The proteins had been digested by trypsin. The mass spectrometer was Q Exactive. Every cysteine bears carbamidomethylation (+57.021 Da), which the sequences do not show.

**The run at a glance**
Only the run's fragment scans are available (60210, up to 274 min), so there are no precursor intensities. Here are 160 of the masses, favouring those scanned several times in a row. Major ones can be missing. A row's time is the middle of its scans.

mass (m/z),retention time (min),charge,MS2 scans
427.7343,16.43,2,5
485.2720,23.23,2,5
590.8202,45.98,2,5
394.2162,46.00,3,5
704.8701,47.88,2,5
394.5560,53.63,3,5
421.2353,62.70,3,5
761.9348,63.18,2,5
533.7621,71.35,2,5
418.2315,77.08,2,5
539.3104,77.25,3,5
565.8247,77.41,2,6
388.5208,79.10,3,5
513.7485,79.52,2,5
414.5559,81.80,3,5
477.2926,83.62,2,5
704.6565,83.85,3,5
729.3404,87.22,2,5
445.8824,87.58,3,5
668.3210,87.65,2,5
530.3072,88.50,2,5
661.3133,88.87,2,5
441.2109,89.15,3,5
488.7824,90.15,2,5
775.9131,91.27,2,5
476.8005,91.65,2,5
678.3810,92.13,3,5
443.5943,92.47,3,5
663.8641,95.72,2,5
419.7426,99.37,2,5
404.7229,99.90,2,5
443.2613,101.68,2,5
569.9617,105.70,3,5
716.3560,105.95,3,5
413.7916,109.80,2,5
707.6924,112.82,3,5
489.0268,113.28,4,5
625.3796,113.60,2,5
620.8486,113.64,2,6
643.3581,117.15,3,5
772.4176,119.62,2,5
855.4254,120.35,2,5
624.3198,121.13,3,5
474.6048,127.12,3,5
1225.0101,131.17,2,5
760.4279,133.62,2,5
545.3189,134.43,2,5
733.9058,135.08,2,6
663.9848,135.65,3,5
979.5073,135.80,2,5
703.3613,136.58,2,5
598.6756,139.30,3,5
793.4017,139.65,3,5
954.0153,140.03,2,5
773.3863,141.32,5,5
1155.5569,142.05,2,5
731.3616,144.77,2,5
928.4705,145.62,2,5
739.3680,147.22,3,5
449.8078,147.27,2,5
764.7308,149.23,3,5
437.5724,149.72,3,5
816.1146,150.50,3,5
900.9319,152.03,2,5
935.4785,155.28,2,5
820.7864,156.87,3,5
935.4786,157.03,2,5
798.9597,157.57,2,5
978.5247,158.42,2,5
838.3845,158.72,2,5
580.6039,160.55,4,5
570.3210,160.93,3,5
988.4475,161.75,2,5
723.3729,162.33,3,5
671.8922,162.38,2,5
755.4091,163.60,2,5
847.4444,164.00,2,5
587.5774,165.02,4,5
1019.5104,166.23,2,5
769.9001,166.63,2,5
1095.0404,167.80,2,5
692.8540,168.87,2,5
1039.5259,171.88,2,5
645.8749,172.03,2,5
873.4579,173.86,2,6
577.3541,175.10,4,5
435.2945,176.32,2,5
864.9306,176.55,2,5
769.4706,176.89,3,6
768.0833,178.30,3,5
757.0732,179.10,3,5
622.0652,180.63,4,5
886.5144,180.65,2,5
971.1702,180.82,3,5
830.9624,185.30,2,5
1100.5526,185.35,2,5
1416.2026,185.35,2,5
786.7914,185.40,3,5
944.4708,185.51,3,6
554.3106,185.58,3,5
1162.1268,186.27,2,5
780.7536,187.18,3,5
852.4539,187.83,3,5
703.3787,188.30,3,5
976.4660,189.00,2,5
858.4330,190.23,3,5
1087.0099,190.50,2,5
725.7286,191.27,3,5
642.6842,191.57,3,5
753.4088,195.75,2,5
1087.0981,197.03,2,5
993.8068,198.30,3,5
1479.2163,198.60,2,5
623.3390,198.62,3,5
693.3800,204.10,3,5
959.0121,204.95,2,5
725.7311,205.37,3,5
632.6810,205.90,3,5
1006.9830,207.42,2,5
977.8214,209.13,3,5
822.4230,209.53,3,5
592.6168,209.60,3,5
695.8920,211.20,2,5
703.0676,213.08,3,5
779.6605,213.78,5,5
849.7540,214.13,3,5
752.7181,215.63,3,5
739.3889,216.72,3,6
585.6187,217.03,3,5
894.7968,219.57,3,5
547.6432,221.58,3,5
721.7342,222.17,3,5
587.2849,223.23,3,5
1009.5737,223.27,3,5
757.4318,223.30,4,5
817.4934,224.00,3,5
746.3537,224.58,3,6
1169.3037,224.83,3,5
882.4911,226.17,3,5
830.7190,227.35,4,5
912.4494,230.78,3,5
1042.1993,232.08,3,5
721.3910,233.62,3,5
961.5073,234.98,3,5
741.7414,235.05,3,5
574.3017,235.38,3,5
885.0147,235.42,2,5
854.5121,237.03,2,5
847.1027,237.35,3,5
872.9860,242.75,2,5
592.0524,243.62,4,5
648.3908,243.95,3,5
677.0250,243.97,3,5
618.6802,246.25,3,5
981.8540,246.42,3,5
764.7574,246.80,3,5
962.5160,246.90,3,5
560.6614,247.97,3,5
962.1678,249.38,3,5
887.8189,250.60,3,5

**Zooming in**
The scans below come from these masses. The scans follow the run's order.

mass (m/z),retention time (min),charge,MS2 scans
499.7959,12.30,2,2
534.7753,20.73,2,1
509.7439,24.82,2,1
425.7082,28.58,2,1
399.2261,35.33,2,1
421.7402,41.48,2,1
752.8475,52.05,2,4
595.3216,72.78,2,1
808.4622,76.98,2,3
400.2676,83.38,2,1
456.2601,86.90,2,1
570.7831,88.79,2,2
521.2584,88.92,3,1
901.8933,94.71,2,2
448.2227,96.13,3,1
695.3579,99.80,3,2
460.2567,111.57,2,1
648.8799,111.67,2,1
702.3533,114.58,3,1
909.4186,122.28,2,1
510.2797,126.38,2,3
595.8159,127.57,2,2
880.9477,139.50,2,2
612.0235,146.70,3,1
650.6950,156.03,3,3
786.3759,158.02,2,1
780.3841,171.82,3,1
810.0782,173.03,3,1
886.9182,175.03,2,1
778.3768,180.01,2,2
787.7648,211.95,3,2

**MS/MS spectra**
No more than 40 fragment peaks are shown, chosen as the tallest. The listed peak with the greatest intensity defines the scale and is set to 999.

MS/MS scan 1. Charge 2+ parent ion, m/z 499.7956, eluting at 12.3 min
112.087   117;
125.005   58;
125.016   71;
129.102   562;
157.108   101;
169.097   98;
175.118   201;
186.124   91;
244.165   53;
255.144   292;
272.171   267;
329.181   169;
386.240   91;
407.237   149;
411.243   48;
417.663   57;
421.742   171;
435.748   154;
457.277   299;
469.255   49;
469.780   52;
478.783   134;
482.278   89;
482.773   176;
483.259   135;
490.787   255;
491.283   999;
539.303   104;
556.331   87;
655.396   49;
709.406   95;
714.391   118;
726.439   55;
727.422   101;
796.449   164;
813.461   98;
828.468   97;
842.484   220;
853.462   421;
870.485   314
What each peak is:
175.118: y1
272.171: y2
556.331: y4
655.396: y5
726.439: y6
813.461: y7
407.237: y7²⁺
870.485: y8
435.748: y8²⁺
186.124: b2
727.422: b7
157.108: y1-H2O
411.243: y3-NH3
539.303: y4-NH3
796.449: y7-NH3
853.462: y8-NH3
169.097: b2-NH3
255.144: b3-H2O
709.406: b7-H2O
490.787: precursor-H2O²⁺
491.283: precursor-NH3²⁺
112.087: imm R-NH3
ID: KGSAVQRPR, 0.99

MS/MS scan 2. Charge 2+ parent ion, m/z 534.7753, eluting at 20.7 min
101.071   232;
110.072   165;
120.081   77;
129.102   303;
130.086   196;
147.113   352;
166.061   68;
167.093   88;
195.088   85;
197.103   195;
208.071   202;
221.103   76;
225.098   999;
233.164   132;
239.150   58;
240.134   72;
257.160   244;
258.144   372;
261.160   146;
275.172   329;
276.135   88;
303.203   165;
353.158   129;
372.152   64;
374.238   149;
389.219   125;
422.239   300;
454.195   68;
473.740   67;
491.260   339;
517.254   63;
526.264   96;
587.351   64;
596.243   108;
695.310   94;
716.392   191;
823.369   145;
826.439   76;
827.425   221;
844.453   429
What each peak is:
147.113: y1
303.203: y3
374.238: y4
587.351: y6
716.392: y7
844.453: y8
491.260: y9²⁺
225.098: b2
353.158: b3
596.243: b5
695.310: b6
823.369: b8
129.102: y1-H2O
130.086: y1-NH3
826.439: y8-H2O
827.425: y8-NH3
197.103: a2
526.264: precursor-NH3²⁺
372.152: QEN internal
101.071: imm Q
110.072: imm H
ID: SHQENVAGVK, 0.99

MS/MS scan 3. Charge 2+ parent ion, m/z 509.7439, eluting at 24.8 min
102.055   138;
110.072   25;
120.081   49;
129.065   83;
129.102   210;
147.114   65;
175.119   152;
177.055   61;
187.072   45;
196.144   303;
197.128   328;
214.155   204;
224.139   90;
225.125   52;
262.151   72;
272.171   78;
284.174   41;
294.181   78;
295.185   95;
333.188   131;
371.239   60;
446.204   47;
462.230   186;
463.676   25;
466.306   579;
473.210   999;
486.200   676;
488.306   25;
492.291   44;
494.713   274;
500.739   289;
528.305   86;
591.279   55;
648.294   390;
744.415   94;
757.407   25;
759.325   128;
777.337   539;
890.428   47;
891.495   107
What each peak is:
175.119: y1
262.151: y2
333.188: y3
462.230: y4
591.279: y5
648.294: y6
777.337: y7
890.428: y8
759.325: y7-H2O
224.139: b2-H2O
225.125: b2-NH3
214.155: a2
500.739: precursor-H2O²⁺
102.055: imm E
ID: QIEGEEASR, 0.99

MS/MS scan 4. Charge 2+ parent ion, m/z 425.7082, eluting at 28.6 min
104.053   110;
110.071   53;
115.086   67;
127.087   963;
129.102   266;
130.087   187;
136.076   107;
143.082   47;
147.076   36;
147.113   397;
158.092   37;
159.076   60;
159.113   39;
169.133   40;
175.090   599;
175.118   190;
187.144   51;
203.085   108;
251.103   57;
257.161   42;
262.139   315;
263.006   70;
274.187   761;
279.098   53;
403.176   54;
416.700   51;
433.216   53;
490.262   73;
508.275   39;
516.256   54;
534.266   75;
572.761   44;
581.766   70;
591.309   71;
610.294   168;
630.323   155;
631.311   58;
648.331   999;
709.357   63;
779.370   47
What each peak is:
175.118: y1
274.187: y2
490.262: y4
591.309: y5
648.331: y6
779.370: y7
203.085: b2
158.092: y1-NH3
257.161: y2-NH3
630.323: y6-H2O
175.090: a2
416.700: precursor-H2O²⁺
159.076: GT internal
104.053: imm M
ID: AMGTTDVR, 0.99

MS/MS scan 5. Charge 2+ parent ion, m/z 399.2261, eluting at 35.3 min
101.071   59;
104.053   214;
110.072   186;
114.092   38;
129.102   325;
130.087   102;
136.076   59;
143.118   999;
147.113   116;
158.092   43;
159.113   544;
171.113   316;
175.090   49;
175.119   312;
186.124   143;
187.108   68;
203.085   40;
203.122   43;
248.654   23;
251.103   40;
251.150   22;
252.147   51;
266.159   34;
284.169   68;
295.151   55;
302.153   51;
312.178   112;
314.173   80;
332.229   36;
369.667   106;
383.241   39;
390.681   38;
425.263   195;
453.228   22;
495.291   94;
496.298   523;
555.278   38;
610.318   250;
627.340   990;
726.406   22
What each peak is:
175.119: y1
312.178: y2
425.263: y3
496.298: y4
248.654: y4²⁺
627.340: y5
314.173: y5²⁺
726.406: y6
171.113: b2
302.153: b3
158.092: y1-NH3
295.151: y2-NH3
610.318: y5-NH3
143.118: a2
175.090: MA-CO internal
203.085: MA internal
251.150: LH internal
453.228: MALH internal
104.053: imm M
110.072: imm H
ID: AVMALHR, 0.99

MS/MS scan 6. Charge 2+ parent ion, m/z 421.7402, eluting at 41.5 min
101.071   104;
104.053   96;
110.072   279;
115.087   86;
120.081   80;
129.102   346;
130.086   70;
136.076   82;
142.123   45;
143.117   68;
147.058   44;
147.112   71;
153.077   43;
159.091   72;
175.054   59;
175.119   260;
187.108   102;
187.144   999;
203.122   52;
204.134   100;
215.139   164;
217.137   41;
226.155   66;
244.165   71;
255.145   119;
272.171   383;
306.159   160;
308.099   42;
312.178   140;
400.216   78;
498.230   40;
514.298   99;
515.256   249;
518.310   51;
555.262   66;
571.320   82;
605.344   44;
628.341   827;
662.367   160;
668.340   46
What each peak is:
175.119: y1
272.171: y2
515.256: y4
628.341: y5
215.139: b2
255.145: y2-NH3
498.230: y4-NH3
306.159: y5-NH3²⁺
187.144: a2
ID: TIINEPR, 0.95

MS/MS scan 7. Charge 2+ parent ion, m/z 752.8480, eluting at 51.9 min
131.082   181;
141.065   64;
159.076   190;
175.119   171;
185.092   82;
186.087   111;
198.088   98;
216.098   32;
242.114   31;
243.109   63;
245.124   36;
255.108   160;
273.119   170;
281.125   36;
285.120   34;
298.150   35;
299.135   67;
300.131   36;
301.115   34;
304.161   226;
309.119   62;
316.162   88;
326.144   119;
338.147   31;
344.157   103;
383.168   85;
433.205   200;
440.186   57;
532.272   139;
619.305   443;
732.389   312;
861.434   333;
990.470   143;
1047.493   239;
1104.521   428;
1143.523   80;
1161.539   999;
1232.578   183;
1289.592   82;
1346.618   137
What each peak is:
175.119: y1
304.161: y2
433.205: y3
532.272: y4
619.305: y5
732.389: y6
861.434: y7
990.470: y8
1047.493: y9
1104.521: y10
1161.539: y11
1232.578: y12
1289.592: y13
1346.618: y14
159.076: b2
216.098: b3
273.119: b4
344.157: b5
1143.523: y11-H2O
141.065: b2-H2O
198.088: b3-H2O
255.108: b4-H2O
326.144: b5-H2O
383.168: b6-H2O
440.186: b7-H2O
131.082: a2
245.124: a4
316.162: a5
186.087: AGG internal
243.109: GGAG internal
301.115: GGGE internal
ID: SAGGAGGGEELSVEER, 0.99

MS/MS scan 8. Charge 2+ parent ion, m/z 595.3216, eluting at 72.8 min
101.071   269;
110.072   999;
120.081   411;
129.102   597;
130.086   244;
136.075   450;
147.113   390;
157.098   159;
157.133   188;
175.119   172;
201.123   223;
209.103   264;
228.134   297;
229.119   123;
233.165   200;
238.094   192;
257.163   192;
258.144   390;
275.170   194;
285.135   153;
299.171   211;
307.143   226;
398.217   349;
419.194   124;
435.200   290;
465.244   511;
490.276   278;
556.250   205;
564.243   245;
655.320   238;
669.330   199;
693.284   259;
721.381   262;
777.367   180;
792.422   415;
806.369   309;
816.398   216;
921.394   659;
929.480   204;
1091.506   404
What each peak is: nothing assigned
ID: unassigned

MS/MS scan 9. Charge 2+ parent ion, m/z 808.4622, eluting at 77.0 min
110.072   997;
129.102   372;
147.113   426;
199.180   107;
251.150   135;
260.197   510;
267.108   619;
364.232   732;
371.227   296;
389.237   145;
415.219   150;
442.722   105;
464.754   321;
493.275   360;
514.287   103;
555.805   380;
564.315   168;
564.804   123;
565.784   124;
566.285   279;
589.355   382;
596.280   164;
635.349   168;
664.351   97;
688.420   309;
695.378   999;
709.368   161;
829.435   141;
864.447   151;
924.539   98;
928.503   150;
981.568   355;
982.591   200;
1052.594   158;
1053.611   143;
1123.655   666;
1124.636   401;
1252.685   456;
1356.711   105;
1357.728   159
What each peak is:
147.113: y1
260.197: y2
389.237: y3
589.355: y5
688.420: y6
924.539: y8
981.568: y9
1052.594: y10
1123.655: y11
1252.685: y12
695.378: y13²⁺
364.232: b3
493.275: b4
564.315: b5
635.349: b6
829.435: b8
415.219: b8²⁺
928.503: b9
464.754: b9²⁺
514.287: b10²⁺
564.804: b11²⁺
1356.711: b13
129.102: y1-H2O
371.227: y3-H2O
555.805: b11-H2O²⁺
199.180: a2
251.150: LH internal
267.108: HE internal
110.072: imm H
ID: LLHEAAGHVVTVELK, 0.99

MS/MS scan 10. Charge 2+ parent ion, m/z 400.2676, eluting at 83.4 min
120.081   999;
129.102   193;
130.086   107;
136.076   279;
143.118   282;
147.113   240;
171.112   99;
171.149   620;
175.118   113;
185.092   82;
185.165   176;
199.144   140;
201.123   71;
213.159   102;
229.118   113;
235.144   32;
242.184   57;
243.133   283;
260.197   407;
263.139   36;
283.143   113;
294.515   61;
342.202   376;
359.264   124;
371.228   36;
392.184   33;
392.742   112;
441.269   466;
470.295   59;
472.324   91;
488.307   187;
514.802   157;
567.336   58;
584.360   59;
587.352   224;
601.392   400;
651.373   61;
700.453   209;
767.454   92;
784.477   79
What each peak is:
147.113: y1
260.197: y2
359.264: y3
488.307: y4
601.392: y5
700.453: y6
199.144: b2
441.269: b4
129.102: y1-H2O
130.086: y1-NH3
242.184: y2-H2O
470.295: y4-H2O
584.360: y5-NH3
171.149: a2
185.165: VL-CO internal
201.123: EV-CO internal
213.159: VL internal
229.118: EV internal
243.133: LE internal
342.202: VLE internal
ID: VVLEVLK, 0.99

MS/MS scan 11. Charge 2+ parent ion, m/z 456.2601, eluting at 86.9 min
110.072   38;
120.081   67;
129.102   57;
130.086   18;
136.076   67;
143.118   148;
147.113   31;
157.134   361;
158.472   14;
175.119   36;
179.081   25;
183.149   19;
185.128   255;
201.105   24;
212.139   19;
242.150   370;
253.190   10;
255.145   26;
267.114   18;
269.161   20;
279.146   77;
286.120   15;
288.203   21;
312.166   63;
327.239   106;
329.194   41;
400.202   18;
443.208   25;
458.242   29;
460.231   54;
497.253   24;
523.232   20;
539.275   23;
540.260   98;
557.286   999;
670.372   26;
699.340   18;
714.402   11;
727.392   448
What each peak is:
175.119: y1
329.194: y3
460.231: y4
557.286: y5
279.146: y5²⁺
670.372: y6
727.392: y7
185.128: b2
242.150: b3
255.145: y2-NH3
312.166: y3-NH3
443.208: y4-NH3
540.260: y5-NH3
157.134: a2
286.120: PMG internal
ID: ALGIPMGPR, 0.99

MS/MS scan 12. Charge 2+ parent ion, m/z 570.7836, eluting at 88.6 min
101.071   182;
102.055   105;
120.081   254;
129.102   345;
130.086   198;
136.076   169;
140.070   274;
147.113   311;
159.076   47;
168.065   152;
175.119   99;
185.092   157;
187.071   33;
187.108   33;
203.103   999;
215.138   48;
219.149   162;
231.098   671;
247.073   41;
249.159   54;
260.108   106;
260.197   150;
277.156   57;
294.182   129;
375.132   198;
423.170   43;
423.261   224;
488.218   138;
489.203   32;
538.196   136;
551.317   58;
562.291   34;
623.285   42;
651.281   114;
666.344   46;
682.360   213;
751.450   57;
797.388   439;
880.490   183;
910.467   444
What each peak is:
147.113: y1
260.197: y2
423.261: y3
551.317: y4
682.360: y5
797.388: y6
910.467: y7
231.098: b2
129.102: y1-H2O
130.086: y1-NH3
203.103: a2
247.073: DM internal
249.159: YI-CO internal
260.108: MQ internal
277.156: YI internal
375.132: DMQ internal
423.170: MQY internal
488.218: IDMQ internal
489.203: EIDM internal
538.196: DMQY internal
101.071: imm Q
102.055: imm E
136.076: imm Y
ID: TEIDMQYIK, 0.99

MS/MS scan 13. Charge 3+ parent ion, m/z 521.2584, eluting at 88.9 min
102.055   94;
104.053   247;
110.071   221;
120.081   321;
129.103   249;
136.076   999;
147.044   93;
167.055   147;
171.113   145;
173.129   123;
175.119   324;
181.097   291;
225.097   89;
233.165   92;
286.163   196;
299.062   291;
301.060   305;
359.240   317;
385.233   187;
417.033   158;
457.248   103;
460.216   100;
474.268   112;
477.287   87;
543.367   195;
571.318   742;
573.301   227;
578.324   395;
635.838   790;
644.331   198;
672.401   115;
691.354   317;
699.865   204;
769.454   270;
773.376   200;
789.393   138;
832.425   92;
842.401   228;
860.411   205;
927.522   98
What each peak is:
175.119: y1
359.240: y3
474.268: y4
571.318: y5
286.163: y5²⁺
789.393: y7
460.216: b4
573.301: b5
644.331: b6
773.376: b7
860.411: b8
842.401: b8-H2O
102.055: imm E
104.053: imm M
ID: RTDSIAESMPDALR, 0.99

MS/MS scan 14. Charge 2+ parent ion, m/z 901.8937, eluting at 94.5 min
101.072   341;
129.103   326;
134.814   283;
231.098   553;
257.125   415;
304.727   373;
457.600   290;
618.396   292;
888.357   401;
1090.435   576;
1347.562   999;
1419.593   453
What each peak is:
888.357: y6
1090.435: y8
1347.562: y11
257.125: b3
101.072: a2
ID: AGQQAGSLSDFYENCR, 0.90

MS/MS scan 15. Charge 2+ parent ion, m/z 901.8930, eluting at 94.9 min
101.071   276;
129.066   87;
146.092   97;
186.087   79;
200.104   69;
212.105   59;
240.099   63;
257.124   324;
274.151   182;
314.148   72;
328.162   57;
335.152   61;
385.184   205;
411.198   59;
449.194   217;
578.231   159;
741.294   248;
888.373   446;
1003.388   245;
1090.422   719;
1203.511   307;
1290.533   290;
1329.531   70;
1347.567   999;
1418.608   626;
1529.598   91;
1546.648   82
Same precursor as scan 14 and at about the same time. The peaks in common include scan 14's b3, y6, y8 and y11.
What each peak is:
335.152: y2
449.194: y3
578.231: y4
741.294: y5
888.373: y6
1003.388: y7
1090.422: y8
1203.511: y9
1290.533: y10
1347.567: y11
1418.608: y12
1546.648: y13
129.066: b2
257.124: b3
385.184: b4
1329.531: y11-H2O
240.099: b3-NH3
101.071: a2
186.087: GQ internal
200.104: QA internal
314.148: GQQ internal
328.162: QQA internal
ID: AGQQAGSLSDFYENCR, 0.99

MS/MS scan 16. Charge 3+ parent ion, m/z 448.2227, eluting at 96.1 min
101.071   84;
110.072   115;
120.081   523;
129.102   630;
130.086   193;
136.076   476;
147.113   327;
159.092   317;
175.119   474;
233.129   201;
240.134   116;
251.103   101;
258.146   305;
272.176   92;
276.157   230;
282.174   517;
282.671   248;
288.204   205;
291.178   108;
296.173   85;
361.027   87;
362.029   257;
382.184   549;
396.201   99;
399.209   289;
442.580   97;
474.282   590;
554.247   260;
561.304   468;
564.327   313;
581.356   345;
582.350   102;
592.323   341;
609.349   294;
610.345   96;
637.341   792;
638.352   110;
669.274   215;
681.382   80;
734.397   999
What each peak is:
147.113: y1
276.157: y2
554.247: y4
669.274: y5
561.304: b5
129.102: y1-H2O
130.086: y1-NH3
258.146: y2-H2O
120.081: imm F
136.076: imm Y
ID: KIGFDLDYDEK, 0.99
Probably mixed in: QNRPIPYWIR (3+), giving y1 175.119, y2 288.204, b3 399.209, y3 474.282, b5 609.349, y5 734.397

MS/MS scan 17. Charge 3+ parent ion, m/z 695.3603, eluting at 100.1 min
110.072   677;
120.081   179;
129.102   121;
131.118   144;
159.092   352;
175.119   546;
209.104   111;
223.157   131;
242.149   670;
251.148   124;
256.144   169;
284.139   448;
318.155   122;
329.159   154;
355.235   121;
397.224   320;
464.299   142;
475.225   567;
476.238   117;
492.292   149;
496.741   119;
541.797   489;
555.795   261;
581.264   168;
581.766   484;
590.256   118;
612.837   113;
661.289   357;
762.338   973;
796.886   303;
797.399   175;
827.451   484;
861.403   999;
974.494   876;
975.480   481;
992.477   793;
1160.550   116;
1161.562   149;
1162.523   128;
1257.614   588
What each peak is:
175.119: y1
475.225: y4
590.256: y5
661.289: y6
762.338: y7
861.403: y8
974.494: y9
1257.614: y11
796.886: y14²⁺
242.149: b2
355.235: b3
492.292: b4
827.451: b7
555.795: b9²⁺
464.299: a4
223.157: LH-CO internal
251.148: LH internal
256.144: PW-CO internal
284.139: PW internal
397.224: PWL internal
110.072: imm H
159.092: imm W
ID: IQLHPTHPWLVTADANDR, 0.99

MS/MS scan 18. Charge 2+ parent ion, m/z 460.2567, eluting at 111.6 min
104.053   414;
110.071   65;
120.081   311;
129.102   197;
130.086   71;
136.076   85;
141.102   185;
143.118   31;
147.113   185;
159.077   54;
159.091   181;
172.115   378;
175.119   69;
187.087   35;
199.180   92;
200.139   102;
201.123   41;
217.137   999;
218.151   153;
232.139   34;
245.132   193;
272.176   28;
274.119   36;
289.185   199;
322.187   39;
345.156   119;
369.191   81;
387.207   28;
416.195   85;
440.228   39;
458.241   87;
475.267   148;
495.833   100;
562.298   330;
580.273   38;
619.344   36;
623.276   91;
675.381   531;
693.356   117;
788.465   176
What each peak is:
147.113: y1
218.151: y2
289.185: y3
475.267: y4
562.298: y5
675.381: y6
788.465: y7
245.132: b2
129.102: y1-H2O
130.086: y1-NH3
200.139: y2-H2O
201.123: y2-NH3
458.241: y4-NH3
217.137: a2
274.119: SW internal
345.156: SWA internal
416.195: SWAA internal
104.053: imm M
159.091: imm W
ID: MLLSWAAK, 0.99

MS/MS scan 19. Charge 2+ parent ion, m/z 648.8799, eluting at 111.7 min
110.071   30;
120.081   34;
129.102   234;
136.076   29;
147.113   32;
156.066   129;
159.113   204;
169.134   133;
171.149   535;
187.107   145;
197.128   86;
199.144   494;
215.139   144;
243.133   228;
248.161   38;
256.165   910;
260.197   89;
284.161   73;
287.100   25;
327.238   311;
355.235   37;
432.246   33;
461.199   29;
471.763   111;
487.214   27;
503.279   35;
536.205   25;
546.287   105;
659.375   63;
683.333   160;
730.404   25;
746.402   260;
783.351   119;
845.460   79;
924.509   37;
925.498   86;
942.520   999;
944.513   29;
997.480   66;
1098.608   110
What each peak is:
147.113: y1
260.197: y2
432.246: y4
546.287: y5
659.375: y6
746.402: y7
845.460: y8
942.520: y9
471.763: y9²⁺
1098.608: y11
199.144: b2
256.165: b3
355.235: b4
129.102: y1-H2O
924.509: y9-H2O
925.498: y9-NH3
171.149: a2
327.238: a4
159.113: VS-CO internal
169.134: VP-CO internal
187.107: VS internal
197.128: VP internal
284.161: PVS internal
287.100: NGD internal
ID: VVGVPVSLNGDLK, 0.99

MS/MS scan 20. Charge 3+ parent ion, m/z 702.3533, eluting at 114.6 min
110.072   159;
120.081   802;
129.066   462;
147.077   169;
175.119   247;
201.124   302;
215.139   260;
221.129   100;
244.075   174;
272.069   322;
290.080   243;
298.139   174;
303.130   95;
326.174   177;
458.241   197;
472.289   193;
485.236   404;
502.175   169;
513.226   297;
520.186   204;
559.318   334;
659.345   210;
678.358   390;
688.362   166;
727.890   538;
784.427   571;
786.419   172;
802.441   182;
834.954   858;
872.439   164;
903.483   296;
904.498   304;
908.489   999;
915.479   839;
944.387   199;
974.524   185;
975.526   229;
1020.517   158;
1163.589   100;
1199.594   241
What each peak is:
175.119: y1
659.345: y5
1199.594: y10
678.358: y11²⁺
727.890: y12²⁺
784.427: y13²⁺
834.954: y14²⁺
908.489: y15²⁺
290.080: b2
272.069: b2-H2O
520.186: b4-H2O
215.139: TL internal
485.236: NELQ internal
120.081: imm F
ID: ECFTLVRPLNSENELQR, 0.99

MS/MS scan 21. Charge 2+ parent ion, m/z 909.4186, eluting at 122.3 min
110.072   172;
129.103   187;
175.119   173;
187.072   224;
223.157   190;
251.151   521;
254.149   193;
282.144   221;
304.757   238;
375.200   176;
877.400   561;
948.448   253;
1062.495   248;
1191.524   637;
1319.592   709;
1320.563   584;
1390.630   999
What each peak is:
175.119: y1
375.200: y3
877.400: y7
948.448: y8
1062.495: y9
1191.524: y10
1319.592: y11
1390.630: y12
187.072: b2
282.144: b3-H2O
ID: EGLQAQENAMEELAER, 0.99

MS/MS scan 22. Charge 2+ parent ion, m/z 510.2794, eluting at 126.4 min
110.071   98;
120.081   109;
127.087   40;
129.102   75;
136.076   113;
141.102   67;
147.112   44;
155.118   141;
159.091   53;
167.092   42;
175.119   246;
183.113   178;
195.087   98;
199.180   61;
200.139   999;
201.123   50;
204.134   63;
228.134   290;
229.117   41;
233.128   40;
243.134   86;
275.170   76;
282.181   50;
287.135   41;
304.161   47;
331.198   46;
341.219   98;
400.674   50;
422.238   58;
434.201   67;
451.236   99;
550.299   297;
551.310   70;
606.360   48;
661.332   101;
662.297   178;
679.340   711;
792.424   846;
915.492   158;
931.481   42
What each peak is: nothing assigned
ID: unknown

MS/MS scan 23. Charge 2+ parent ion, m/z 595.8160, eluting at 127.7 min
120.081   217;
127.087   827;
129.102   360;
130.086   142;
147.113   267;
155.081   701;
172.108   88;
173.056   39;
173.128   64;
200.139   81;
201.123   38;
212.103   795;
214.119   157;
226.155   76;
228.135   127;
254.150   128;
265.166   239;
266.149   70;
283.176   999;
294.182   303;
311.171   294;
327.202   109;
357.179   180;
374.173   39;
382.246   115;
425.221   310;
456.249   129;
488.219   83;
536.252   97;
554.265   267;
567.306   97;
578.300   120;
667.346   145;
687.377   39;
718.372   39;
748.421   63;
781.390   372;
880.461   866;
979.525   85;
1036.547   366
What each peak is:
147.113: y1
294.182: y2
425.221: y3
554.265: y4
667.346: y5
781.390: y6
880.461: y7
979.525: y8
1036.547: y9
567.306: y10²⁺
155.081: b2
212.103: b3
311.171: b4
129.102: y1-H2O
130.086: y1-NH3
536.252: y4-H2O
127.087: a2
283.176: a4
200.139: NI-CO internal
214.119: VN internal
228.135: NI internal
254.150: PGV internal
327.202: VNI internal
357.179: NIE internal
374.173: IEM internal
456.249: VNIE internal
488.219: NIEM internal
120.081: imm F
ID: GPGVVNIEMFK, 0.99

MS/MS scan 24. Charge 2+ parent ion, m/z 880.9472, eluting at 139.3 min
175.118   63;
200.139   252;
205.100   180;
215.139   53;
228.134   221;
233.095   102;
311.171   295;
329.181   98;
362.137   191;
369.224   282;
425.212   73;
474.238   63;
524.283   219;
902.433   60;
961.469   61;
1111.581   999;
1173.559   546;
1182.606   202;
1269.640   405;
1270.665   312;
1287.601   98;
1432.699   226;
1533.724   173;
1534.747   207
What each peak is:
175.118: y1
425.212: y3
524.283: y4
1111.581: y9
1182.606: y10
1269.640: y11
1432.699: y12
228.134: b2
329.181: b3
311.171: b3-H2O
474.238: b4-H2O
200.139: a2
215.139: LT internal
ID: NLTYSAPLYVDVSYR, 0.99

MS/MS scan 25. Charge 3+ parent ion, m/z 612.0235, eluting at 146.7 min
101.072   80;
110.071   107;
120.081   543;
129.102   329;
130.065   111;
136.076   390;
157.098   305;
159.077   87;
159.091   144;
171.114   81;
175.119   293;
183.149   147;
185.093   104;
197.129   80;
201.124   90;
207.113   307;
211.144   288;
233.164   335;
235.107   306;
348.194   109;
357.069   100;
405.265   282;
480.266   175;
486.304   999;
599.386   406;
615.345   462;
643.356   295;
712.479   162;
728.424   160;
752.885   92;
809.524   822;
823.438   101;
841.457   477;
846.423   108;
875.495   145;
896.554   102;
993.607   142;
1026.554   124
What each peak is:
175.119: y1
486.304: y4
599.386: y5
809.524: y7
405.265: y7²⁺
896.554: y8
993.607: y9
643.356: b6
841.457: b8
823.438: b8-H2O
157.098: SP-CO internal
159.077: AS internal
171.114: GL internal
183.149: PL-CO internal
185.093: SP internal
211.144: PL internal
159.091: imm W
ID: KGLWASPTPSPLLPTLR, 0.99

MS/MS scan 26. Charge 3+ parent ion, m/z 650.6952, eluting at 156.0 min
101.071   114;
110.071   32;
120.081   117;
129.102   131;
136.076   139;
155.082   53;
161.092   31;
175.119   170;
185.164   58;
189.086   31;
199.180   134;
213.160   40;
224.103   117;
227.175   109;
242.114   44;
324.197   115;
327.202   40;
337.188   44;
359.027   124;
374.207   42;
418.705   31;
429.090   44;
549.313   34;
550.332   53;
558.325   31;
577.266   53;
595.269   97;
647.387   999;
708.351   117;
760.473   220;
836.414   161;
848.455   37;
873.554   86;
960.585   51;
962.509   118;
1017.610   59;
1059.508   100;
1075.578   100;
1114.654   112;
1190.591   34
What each peak is: nothing assigned
ID: unknown

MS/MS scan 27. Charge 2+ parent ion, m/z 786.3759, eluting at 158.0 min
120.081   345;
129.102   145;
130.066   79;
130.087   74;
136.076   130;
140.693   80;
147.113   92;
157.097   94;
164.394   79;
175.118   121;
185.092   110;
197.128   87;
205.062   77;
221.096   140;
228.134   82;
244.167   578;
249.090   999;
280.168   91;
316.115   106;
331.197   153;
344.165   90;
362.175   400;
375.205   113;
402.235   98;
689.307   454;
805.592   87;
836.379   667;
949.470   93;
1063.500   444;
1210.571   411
What each peak is:
147.113: y1
244.167: y2
331.197: y3
402.235: y4
689.307: y7
836.379: y8
949.470: y9
1063.500: y10
1210.571: y11
249.090: b2
362.175: b3
129.102: y1-H2O
130.087: y1-NH3
185.092: b2-CH4SO
344.165: b3-H2O
221.096: a2
228.134: NI internal
375.205: LFN internal
120.081: imm F
ID: M[+15.9949]TLFNIFGDDASPK, 0.99

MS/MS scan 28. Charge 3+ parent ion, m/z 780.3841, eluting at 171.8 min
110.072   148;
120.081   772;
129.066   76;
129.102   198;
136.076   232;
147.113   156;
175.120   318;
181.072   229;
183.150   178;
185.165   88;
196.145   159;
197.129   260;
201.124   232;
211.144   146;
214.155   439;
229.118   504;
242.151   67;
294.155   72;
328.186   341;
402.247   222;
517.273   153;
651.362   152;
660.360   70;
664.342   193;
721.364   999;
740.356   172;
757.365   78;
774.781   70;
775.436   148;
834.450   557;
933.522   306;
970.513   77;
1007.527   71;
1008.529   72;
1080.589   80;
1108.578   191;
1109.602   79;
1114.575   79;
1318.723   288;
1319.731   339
What each peak is:
175.120: y1
402.247: y3
517.273: y4
664.342: y5
721.364: y6
834.450: y7
933.522: y8
1080.589: y9
229.118: b2
328.186: b3
757.365: b7
740.356: b7-NH3
201.124: a2
120.081: imm F
ID: VEVISNDPSGCTFVLGFDNLR, 0.99

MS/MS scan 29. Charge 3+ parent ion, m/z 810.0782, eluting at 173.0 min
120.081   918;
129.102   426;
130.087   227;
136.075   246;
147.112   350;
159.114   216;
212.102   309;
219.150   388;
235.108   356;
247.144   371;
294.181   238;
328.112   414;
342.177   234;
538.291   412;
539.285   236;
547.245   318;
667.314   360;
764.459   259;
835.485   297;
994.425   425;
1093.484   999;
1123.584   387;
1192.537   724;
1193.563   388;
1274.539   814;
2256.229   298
What each peak is:
147.112: y1
538.291: y4
764.459: y6
835.485: y7
1123.584: y9
667.314: b6
994.425: b9
1093.484: b10
547.245: b10²⁺
1192.537: b11
129.102: y1-H2O
130.087: y1-NH3
328.112: PDD internal
136.075: imm Y
ID: LHNNTSPDDVVICQALLDYIK, 0.90

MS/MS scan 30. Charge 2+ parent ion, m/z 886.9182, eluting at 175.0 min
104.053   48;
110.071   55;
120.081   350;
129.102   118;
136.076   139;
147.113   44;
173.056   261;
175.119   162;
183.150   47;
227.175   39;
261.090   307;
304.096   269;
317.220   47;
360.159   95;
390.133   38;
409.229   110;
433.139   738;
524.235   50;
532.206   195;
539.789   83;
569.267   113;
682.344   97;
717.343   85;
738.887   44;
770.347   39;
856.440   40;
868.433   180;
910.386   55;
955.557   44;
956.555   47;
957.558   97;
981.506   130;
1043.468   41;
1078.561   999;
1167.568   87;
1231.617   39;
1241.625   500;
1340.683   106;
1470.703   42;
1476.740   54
What each peak is:
175.119: y1
409.229: y3
569.267: y4
682.344: y5
868.433: y6
981.506: y7
1078.561: y8
539.789: y8²⁺
1241.625: y9
1340.683: y10
173.056: b1
304.096: b2
433.139: b3
532.206: b4
261.090: ME internal
360.159: MEV internal
104.053: imm M
110.071: imm H
136.076: imm Y
ID: [+43.0058]-EMEVYPLWLCPHR, 0.90

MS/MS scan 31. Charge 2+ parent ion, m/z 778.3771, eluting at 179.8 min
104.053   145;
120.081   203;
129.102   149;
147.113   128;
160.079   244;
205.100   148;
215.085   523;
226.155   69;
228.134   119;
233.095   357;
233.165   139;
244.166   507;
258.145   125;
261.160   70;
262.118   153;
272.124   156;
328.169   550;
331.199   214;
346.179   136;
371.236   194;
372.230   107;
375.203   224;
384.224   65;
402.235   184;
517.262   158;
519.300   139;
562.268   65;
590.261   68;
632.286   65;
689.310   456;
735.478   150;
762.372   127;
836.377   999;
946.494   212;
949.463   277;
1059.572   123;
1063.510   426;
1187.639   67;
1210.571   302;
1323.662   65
Against scan 27, this peptide measures about 16.00 Da lighter. Recurring here: scan 27's y2, y3, y4, y7, y8, y9, y10 and y11. Shifted by that mass: scan 27's b2 to 233.095, b3 to 346.179.
What each peak is:
147.113: y1
244.166: y2
331.199: y3
402.235: y4
517.262: y5
632.286: y6
689.310: y7
836.377: y8
949.463: y9
1063.510: y10
1210.571: y11
1323.662: y12
233.095: b2
346.179: b3
129.102: y1-H2O
226.155: y2-H2O
384.224: y4-H2O
215.085: b2-H2O
328.169: b3-H2O
590.261: b5-NH3
205.100: a2
228.134: NI internal
233.165: LF-CO internal
261.160: LF internal
262.118: FN internal
375.203: LFN internal
104.053: imm M
120.081: imm F
ID: MTLFNIFGDDASPK, 0.99

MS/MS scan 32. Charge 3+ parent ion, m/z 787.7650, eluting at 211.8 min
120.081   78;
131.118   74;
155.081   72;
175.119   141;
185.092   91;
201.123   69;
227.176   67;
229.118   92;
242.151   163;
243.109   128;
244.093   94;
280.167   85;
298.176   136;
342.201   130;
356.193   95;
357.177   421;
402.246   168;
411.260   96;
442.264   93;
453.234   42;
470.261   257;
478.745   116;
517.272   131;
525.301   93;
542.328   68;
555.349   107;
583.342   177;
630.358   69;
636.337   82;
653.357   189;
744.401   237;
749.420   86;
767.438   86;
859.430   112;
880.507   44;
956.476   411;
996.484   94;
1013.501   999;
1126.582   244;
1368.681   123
What each peak is:
175.119: y1
402.246: y3
517.272: y4
630.358: y5
744.401: y6
859.430: y7
956.476: y8
478.745: y8²⁺
1013.501: y9
1126.582: y10
1368.681: y12
242.151: b2
357.177: b3
470.261: b4
583.342: b5
767.438: b7
880.507: b8
996.484: y9-NH3
453.234: b4-NH3
749.420: b7-H2O
442.264: a4
555.349: a5
155.081: GP internal
185.092: PS internal
201.123: SI internal
227.176: LL internal
229.118: DL internal
243.109: NQ internal
244.093: QD internal
280.167: LPS-H2O internal
298.176: LPS internal
342.201: DLL internal
356.193: INQ internal
411.260: LLPS internal
525.301: PSIIN internal
653.357: PSIINQ internal
ID: LQDLLPSIINQLGPDNLDNLR, 0.99

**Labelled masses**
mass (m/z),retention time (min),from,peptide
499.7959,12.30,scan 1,KGSAVQRPR
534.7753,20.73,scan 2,SHQENVAGVK
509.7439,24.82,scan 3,QIEGEEASR
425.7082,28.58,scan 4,AMGTTDVR
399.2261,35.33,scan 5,AVMALHR
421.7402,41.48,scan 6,TIINEPR
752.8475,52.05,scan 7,SAGGAGGGEELSVEER
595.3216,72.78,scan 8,no label
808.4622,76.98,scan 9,LLHEAAGHVVTVELK
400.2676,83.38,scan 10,VVLEVLK
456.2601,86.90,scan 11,ALGIPMGPR
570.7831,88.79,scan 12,TEIDMQYIK
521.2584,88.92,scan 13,RTDSIAESMPDALR
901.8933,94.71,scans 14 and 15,AGQQAGSLSDFYENCR
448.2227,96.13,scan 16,KIGFDLDYDEK
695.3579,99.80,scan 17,IQLHPTHPWLVTADANDR
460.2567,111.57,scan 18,MLLSWAAK
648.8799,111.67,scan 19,VVGVPVSLNGDLK
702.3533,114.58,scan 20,ECFTLVRPLNSENELQR
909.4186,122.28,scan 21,EGLQAQENAMEELAER
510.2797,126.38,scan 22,no label
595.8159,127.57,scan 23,GPGVVNIEMFK
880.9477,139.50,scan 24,NLTYSAPLYVDVSYR
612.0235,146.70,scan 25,KGLWASPTPSPLLPTLR
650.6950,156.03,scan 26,no label
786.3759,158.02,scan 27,M[+15.9949]TLFNIFGDDASPK
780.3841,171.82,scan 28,VEVISNDPSGCTFVLGFDNLR
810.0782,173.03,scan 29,LHNNTSPDDVVICQALLDYIK
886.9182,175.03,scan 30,[+43.0058]-EMEVYPLWLCPHR
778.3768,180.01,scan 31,MTLFNIFGDDASPK
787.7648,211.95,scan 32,LQDLLPSIINQLGPDNLDNLR